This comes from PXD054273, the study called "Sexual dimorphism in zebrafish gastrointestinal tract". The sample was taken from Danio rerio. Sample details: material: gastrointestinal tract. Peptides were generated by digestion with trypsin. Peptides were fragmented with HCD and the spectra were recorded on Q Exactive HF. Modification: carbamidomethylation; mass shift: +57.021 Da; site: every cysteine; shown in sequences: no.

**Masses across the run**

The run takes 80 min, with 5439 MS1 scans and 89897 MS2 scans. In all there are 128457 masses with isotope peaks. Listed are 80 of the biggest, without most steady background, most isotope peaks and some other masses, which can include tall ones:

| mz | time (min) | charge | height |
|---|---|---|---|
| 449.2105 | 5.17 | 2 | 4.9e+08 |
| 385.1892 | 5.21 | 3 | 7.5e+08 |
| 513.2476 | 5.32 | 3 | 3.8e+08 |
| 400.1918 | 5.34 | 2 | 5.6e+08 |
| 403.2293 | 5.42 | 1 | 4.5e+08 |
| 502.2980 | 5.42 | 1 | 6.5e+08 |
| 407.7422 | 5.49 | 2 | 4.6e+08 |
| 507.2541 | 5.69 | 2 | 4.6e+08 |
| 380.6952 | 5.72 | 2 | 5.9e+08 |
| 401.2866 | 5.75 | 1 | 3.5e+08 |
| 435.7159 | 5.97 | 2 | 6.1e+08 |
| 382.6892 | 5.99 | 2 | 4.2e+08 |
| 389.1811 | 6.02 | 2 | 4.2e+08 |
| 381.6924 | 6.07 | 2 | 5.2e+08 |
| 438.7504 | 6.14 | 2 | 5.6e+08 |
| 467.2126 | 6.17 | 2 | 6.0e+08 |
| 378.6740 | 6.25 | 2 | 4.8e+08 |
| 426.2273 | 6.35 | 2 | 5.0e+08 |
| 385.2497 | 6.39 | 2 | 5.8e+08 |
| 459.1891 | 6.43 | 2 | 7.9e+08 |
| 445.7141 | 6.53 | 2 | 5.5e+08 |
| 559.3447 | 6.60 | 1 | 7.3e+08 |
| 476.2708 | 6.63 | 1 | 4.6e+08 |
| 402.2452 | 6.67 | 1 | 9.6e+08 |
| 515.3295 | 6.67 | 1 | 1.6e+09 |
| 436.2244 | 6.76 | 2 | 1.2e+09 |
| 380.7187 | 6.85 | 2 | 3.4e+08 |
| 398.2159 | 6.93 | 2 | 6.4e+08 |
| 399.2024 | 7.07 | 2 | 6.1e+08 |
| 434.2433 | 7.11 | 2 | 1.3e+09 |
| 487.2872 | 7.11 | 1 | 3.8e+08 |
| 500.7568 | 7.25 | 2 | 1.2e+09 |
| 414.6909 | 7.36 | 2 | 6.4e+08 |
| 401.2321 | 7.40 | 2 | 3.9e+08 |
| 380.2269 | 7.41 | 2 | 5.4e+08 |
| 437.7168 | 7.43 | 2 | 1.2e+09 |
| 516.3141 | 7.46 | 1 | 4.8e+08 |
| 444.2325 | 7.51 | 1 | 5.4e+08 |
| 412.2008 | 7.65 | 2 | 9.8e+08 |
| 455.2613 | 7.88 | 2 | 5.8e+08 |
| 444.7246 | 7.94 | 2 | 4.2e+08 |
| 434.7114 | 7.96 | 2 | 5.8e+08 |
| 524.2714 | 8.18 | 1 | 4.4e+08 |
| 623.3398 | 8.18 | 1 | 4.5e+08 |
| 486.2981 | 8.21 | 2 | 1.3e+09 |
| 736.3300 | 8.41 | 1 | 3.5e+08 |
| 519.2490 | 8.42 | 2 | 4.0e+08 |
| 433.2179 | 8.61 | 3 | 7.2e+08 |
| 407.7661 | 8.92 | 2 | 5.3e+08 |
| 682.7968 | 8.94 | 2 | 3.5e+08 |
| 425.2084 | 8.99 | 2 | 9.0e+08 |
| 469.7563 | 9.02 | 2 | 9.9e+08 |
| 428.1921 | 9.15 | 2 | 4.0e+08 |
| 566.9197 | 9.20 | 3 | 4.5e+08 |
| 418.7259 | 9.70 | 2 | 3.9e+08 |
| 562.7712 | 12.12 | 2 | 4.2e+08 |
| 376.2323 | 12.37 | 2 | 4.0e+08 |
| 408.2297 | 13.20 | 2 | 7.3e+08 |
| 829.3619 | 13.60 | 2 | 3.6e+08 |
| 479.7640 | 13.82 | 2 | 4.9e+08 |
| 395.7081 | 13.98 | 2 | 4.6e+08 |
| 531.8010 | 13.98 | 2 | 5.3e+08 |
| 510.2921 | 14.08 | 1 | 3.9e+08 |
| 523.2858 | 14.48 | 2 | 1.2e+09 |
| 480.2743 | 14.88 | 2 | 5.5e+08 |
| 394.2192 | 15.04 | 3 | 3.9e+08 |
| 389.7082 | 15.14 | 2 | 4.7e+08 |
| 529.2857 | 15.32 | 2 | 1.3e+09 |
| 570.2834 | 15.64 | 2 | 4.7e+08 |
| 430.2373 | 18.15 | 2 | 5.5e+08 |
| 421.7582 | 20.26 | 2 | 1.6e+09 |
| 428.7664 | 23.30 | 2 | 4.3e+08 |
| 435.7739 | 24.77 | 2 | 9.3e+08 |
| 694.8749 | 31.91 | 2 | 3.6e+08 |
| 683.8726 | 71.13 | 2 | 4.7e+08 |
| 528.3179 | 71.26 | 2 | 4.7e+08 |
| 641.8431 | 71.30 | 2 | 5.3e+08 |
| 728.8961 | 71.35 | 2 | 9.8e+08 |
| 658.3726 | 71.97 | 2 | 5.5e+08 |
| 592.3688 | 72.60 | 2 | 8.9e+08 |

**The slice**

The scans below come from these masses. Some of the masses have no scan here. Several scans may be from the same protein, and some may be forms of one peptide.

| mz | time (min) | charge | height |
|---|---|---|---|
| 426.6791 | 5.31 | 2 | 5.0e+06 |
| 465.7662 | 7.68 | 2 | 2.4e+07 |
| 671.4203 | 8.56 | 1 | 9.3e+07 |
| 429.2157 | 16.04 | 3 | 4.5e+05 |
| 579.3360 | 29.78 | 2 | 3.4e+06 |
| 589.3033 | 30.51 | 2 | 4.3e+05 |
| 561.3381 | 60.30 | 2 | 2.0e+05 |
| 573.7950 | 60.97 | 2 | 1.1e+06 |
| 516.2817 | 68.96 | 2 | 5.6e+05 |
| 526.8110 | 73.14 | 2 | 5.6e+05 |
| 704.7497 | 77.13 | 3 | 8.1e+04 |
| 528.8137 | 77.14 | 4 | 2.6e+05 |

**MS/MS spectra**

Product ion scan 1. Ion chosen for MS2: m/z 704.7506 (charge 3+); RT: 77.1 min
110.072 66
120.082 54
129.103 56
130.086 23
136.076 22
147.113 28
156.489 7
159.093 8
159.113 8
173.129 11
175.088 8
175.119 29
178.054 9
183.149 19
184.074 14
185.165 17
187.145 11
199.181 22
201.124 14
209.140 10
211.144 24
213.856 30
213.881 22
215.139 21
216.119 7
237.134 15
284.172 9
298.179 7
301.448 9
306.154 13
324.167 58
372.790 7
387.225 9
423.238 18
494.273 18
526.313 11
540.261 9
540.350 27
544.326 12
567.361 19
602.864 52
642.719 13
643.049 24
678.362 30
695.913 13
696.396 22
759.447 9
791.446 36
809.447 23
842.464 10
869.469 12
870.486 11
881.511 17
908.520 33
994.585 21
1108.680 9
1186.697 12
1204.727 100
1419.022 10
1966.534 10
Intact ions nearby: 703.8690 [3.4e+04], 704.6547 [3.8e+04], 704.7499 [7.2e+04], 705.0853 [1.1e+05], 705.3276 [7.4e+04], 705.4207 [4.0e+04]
ID: SVHVATTLVPILSHILFHK
Confidence: 0.99
Protein: Transmembrane protein 97 (tmem97, A0A8M1P2L7)
Annotation: y10 = 1204.727, H immonium = 110.072, b3 = 324.167, y1-H2O = 129.103, F immonium = 120.082, y10^2+ = 602.864, b8-H2O = 791.446, b9 = 908.520, b7-H2O = 678.362, y1 = 147.113, internal-PI = 211.144, y17^3+ isotope = 643.049, y1-NH3 = 130.086, b8 = 809.447, internal-TL = 215.139, y8 = 994.585, internal-PI-CO = 183.149, b4 = 423.238, b5 = 494.273, internal-VH = 237.134, internal-LS = 201.124, y17^3+ = 642.719, b3-H2O = 306.154, y4 = 544.326, internal-TL-CO = 187.145, internal-LS-CO = 173.129, y4-H2O = 526.313, internal-VH-CO = 209.140, internal-ATTL = 387.225, y2 = 284.172, a2 = 159.113

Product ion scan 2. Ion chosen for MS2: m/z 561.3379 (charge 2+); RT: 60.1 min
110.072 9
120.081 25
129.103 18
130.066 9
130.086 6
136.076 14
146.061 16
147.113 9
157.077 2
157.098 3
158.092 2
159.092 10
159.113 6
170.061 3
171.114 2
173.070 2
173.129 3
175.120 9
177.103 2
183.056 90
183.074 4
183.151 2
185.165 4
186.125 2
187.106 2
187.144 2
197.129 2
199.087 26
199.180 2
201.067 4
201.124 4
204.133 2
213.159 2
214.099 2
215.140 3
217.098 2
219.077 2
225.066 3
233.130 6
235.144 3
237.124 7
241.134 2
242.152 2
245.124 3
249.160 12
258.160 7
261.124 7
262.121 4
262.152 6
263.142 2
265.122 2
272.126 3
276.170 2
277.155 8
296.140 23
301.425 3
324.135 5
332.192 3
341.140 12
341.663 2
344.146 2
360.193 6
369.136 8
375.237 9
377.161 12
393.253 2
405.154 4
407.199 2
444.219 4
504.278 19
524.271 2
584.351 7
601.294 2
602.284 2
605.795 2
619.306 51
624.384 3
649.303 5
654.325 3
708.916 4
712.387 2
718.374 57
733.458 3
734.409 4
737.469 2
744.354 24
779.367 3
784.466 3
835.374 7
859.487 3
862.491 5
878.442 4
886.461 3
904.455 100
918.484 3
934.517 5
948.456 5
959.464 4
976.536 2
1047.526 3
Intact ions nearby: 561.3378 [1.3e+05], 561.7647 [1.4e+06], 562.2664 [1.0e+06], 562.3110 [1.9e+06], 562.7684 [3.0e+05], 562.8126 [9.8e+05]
ID: GVDLLHNLIK
Confidence: 0.50
Protein: Arf-GAP with SH3 domain, ANK repeat and PH domain-containing protein 2b isoform X1 (asap2b, A0AC58I3M9), if the peptide is right
Annotation: a2 = 129.103, H immonium = 110.072, y1 = 147.113, y1-NH3 = 130.086, b8 = 862.491, b2 = 157.098, y5 = 624.384, b3 = 272.126, y6 = 737.469

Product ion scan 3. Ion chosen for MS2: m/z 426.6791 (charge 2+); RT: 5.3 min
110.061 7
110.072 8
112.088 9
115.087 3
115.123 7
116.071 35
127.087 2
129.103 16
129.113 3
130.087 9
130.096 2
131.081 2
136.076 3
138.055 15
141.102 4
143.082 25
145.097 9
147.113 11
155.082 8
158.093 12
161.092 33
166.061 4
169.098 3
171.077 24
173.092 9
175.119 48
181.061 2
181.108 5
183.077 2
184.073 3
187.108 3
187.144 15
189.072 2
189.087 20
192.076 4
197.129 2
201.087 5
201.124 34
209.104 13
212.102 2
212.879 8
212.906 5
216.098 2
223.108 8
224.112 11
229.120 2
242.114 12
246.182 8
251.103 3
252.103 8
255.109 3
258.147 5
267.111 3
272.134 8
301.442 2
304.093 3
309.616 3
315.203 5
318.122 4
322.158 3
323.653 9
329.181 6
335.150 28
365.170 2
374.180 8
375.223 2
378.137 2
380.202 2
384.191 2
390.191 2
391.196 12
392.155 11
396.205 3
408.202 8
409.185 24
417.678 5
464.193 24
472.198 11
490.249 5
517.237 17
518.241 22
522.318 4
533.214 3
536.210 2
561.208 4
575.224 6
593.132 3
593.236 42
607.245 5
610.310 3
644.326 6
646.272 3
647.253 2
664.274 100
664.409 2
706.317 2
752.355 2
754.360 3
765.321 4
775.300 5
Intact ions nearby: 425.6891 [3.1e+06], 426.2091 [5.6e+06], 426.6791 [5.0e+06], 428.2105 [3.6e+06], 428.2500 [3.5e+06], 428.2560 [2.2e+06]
ID: STAEECR
Confidence: 0.99
Protein: Lysosome-associated membrane glycoprotein 1a isoform X1 (lamp1a, A0AC58GLP8)
Annotation: y5 = 664.274, y1 = 175.119, y4 = 593.236, a2 = 161.092, y2 = 335.150, y3 = 464.193, b2-H2O = 171.077, b2 = 189.087, b3-H2O = 242.114, y1-NH3 = 158.093, R-NH3 immonium = 112.088, y4-H2O = 575.224, precursor-H2O^2+ = 417.678, y2-NH3 = 318.122, y6 = 765.321, R immonium = 129.113, y5-NH3 = 647.253

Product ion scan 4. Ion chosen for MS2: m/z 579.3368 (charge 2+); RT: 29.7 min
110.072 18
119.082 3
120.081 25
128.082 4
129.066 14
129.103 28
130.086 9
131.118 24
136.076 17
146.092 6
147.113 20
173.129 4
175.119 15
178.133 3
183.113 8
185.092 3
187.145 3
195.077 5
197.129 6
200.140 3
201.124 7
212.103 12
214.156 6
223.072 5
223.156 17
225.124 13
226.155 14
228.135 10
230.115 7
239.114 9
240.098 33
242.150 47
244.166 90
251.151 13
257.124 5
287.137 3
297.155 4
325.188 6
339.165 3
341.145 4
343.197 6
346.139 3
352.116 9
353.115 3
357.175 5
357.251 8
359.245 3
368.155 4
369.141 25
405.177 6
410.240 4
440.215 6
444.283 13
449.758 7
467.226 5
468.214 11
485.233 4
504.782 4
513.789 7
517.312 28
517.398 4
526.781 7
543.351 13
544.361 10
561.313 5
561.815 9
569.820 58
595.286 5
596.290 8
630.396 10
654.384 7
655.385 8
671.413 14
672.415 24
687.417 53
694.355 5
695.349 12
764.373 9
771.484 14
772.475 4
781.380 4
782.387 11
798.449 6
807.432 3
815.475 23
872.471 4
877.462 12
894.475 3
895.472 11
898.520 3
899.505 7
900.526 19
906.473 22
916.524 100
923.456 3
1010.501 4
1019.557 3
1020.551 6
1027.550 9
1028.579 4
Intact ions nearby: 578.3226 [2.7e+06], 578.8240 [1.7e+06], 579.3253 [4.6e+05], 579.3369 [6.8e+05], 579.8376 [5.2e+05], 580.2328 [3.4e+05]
ID: LQTQGLGTALR
Confidence: 0.99
Protein: ERO1-like protein beta isoform X1 (ero1b, A0A8M2BK75)
Annotation: y9 = 916.524, y7 = 687.417, b2 = 242.150, y5 = 517.312, y8 = 815.475, y1 = 175.119, b2-NH3 = 225.124, internal-GTA-H2O = 212.103, y6 = 630.396, internal-GLG = 228.135, y10-NH3 = 1027.550, y9-H2O^2+ = 449.758, internal-GTA = 230.115, y10-H2O^2+ = 513.789, y9-NH3 = 899.505, a2 = 214.156, b3-H2O = 325.188, y8-NH3 = 798.449, b3 = 343.197, y9-H2O = 898.520, internal-TQG = 287.137, y3 = 359.245
Looks chimeric with: QQEVQVSLPK, 2+, precursor 578.32. Ions: y1 = 147.113, y2 = 244.166, b2 = 257.124, y3 = 357.251, y4 = 444.283, b4 = 485.233, y5 = 543.351, y6 = 671.413

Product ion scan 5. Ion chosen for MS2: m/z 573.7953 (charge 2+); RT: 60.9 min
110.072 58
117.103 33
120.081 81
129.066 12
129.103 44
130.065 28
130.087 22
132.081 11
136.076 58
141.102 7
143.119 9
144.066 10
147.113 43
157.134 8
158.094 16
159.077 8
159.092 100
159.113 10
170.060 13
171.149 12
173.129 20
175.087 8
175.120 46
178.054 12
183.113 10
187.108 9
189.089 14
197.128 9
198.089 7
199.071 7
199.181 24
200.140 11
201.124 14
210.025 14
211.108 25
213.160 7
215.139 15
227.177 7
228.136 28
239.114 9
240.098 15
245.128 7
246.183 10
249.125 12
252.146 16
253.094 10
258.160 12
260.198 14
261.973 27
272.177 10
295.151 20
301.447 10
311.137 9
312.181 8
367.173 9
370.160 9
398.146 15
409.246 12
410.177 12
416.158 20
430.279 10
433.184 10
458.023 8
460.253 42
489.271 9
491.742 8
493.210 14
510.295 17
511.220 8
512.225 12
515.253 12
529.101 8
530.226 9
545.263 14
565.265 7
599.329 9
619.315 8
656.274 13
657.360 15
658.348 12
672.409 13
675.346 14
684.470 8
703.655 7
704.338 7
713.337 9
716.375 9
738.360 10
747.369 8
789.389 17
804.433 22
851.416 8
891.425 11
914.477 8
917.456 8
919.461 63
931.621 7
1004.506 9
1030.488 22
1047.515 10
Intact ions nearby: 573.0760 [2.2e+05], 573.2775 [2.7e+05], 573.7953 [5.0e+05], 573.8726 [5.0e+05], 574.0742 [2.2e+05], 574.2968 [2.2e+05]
ID: VQDFFTYVK
Confidence: 0.99
Protein: Y+L amino acid transporter 1 isoform X1 (slc7a7, A0AC58G0C8)
Annotation: F immonium = 120.081, y7 = 919.461, Y immonium = 136.076, y1-H2O = 129.103, y1 = 147.113, b2 = 228.136, b2-NH3 = 211.108, y6 = 804.433, y8-NH3 = 1030.488, y1-NH3 = 130.087, y4 = 510.295, y5 = 657.360, internal-DFF = 410.177, y8-H2O^2+ = 515.253, y3 = 409.246, a2 = 200.140, y2 = 246.183, y8 = 1047.515, internal-DFFT = 511.220

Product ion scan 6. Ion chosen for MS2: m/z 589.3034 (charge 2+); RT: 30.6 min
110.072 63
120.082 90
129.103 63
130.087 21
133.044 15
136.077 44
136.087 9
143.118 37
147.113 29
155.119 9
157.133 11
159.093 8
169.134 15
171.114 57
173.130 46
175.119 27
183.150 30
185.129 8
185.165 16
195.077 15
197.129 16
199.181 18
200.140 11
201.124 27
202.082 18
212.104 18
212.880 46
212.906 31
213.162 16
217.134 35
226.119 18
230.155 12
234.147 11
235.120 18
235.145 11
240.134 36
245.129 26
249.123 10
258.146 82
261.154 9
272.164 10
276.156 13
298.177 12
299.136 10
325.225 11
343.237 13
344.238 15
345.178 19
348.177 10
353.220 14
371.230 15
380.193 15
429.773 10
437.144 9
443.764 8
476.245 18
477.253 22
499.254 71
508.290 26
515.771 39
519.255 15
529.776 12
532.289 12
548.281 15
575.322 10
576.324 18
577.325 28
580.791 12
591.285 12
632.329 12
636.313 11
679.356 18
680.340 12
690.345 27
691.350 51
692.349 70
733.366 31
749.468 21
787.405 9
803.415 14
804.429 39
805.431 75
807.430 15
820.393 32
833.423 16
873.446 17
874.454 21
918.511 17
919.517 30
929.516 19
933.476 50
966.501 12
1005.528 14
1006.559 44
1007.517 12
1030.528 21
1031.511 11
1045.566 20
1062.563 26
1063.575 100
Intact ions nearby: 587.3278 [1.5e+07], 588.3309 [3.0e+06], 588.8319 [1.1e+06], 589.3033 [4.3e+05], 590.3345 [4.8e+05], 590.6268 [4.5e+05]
ID: FPLSPHPGPQT
Confidence: 0.99
Protein: Transmembrane protein 97 (tmem97, A0A8M1P2L7)
Annotation: F immonium = 120.082, y5 = 499.254, H immonium = 110.072, y9 = 933.476, y10^2+ = 515.771, a2 = 217.134, y8 = 820.393, y7 = 733.366, b2 = 245.129, y10 = 1030.528, y3 = 345.178, b6 = 679.356, b8 = 833.423, internal-PGPQ = 380.193, internal-PLSPH = 532.289, internal-PLS = 298.177, precursor-NH3^2+ = 580.791, b10^2+ = 529.776, y6 = 636.313

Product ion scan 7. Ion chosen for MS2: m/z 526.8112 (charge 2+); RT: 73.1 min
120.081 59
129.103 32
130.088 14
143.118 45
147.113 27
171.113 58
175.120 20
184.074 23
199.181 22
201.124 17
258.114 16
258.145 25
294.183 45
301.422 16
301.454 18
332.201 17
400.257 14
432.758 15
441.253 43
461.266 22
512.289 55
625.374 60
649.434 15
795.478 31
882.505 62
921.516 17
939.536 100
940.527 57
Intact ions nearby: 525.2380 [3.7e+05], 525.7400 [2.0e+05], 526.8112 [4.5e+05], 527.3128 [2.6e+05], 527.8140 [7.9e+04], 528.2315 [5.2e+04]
ID: LGSGLLAFFK
Confidence: 0.99
Protein: Calpain-5a (capn5a, A0JMG3)
Annotation: y9 = 939.536, y8 = 882.505, y5 = 625.374, F immonium = 120.081, b2 = 171.113, y4 = 512.289, y2 = 294.183, a2 = 143.118, y3 = 441.253, y1-H2O = 129.103, y7 = 795.478, y1 = 147.113, b3 = 258.145, y9-H2O^2+ = 461.266, y9-H2O = 921.516, internal-LAF = 332.201, y8-H2O^2+ = 432.758, y1-NH3 = 130.088

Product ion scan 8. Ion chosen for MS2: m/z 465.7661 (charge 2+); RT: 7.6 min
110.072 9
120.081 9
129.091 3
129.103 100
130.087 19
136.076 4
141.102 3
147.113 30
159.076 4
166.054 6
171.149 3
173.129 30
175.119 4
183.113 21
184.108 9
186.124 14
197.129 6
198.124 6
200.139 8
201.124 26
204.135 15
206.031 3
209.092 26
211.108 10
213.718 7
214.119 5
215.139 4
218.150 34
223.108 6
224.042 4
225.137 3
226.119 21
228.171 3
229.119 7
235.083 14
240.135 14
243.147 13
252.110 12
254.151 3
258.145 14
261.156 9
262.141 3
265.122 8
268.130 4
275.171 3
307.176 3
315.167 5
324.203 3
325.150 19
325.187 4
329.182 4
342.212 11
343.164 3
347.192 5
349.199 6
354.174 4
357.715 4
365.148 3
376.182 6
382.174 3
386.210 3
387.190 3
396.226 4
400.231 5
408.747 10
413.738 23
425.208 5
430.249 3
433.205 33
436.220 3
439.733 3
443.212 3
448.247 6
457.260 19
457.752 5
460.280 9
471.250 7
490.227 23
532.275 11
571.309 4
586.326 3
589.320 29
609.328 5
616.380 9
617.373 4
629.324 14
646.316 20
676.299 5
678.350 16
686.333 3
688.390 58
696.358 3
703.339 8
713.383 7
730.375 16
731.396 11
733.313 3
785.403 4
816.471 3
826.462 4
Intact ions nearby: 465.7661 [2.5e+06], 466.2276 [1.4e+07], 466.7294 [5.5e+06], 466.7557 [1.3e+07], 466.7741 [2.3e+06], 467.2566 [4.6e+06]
ID: NKVELEAK
Confidence: 0.99
Protein: Keratin, type II cytoskeletal 5 (KRT5, P13647, Homo sapiens) (or a close relative), a common contaminant
Annotation: y1-H2O = 129.103, y6 = 688.390, y2 = 218.150, y1 = 147.113, y5 = 589.320, y2-NH3 = 201.124, b2-NH3 = 226.119, y1-NH3 = 130.087, precursor-NH3^2+ = 457.260, b2 = 243.147, b3 = 342.212, y7^2+ = 408.747, y4 = 460.280, y2-H2O = 200.139, b6 = 713.383, b4 = 471.250, y3 = 347.192, y7-NH3^2+ = 400.231, y5-H2O = 571.309, y3-H2O = 329.182, b3-NH3 = 325.187, b3-H2O = 324.203, b6-NH3 = 696.358, b2-H2O = 225.137, y7 = 816.471, internal-ELEA = 443.212

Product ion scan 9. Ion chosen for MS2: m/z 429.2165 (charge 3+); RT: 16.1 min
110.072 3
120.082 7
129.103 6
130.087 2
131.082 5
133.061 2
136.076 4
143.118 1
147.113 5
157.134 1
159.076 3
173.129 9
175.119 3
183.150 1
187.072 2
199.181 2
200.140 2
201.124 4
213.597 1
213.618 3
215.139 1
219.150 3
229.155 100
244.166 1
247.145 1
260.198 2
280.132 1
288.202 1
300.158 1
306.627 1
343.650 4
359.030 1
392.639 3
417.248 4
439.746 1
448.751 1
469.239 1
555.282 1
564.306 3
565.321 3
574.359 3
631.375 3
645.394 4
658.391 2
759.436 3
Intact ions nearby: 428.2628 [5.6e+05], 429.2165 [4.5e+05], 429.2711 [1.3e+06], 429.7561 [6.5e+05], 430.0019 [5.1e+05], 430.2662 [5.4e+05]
ID: SAACHTLQELR
Confidence: 0.90
Protein: Ran GTPase-activating protein 1 (rangap1a, Q08BV5)
Annotation: a2 = 131.082, y3 = 417.248, H immonium = 110.072, y1 = 175.119, y6 = 759.436, b2 = 159.076, y5 = 658.391, y7^2+ = 448.751, y7-H2O^2+ = 439.746, y2 = 288.202, y9-H2O^2+ = 555.282

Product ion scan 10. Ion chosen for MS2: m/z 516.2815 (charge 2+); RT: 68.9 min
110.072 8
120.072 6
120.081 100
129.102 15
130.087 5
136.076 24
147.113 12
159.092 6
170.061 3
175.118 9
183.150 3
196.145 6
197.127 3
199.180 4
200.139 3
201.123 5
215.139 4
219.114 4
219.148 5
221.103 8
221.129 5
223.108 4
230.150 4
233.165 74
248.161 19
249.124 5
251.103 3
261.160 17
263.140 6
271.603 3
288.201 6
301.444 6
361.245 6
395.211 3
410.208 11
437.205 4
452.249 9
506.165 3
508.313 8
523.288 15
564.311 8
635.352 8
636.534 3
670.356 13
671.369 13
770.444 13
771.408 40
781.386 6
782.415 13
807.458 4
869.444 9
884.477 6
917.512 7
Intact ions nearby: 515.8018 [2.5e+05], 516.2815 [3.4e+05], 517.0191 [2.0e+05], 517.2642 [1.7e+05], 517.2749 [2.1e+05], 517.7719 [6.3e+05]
ID: FLTFAGFTK
Confidence: 0.99
Protein: Arf-GAP with SH3 domain, ANK repeat and PH domain-containing protein 2b isoform X1 (asap2b, A0AC58I3M9)
Annotation: F immonium = 120.081, a2 = 233.165, y7 = 771.408, y2 = 248.161, b2 = 261.160, y5 = 523.288, y1-H2O = 129.102, y6 = 670.356, y1 = 147.113, y4 = 452.249, internal-TF = 249.124, y1-NH3 = 130.087, internal-TF-CO = 221.129, internal-LT = 215.139, internal-FA = 219.114, y2-H2O = 230.150, internal-LT-H2O = 197.127

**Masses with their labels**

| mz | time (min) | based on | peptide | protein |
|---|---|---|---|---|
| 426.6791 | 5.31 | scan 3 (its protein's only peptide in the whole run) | STAEECR | lamp1a (rests on one peptide) |
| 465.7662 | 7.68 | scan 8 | NKVELEAK | KRT5 of Homo sapiens (or a close relative), a contaminant |
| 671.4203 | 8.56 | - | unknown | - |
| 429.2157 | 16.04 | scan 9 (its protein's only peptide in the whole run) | SAACHTLQELR | rangap1a (rests on one peptide) |
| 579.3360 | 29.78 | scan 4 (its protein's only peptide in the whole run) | LQTQGLGTALR | ero1b (rests on one peptide) |
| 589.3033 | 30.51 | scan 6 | FPLSPHPGPQT | tmem97 |
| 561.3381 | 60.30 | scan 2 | GVDLLHNLIK (uncertain) | asap2b, if the peptide is right |
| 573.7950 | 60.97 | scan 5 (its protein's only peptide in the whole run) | VQDFFTYVK | slc7a7 (rests on one peptide) |
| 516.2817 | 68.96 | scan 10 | FLTFAGFTK | asap2b |
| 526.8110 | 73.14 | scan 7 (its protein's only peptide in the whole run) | LGSGLLAFFK | capn5a (rests on one peptide) |
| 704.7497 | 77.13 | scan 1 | SVHVATTLVPILSHILFHK | tmem97 |
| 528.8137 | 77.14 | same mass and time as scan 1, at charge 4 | SVHVATTLVPILSHILFHK | tmem97 |

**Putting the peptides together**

- Scans 1 and 6: 2 peptides of Transmembrane protein 97 (tmem97, A0A8M1P2L7). These scans cover residues 100-129 of its 177 residues.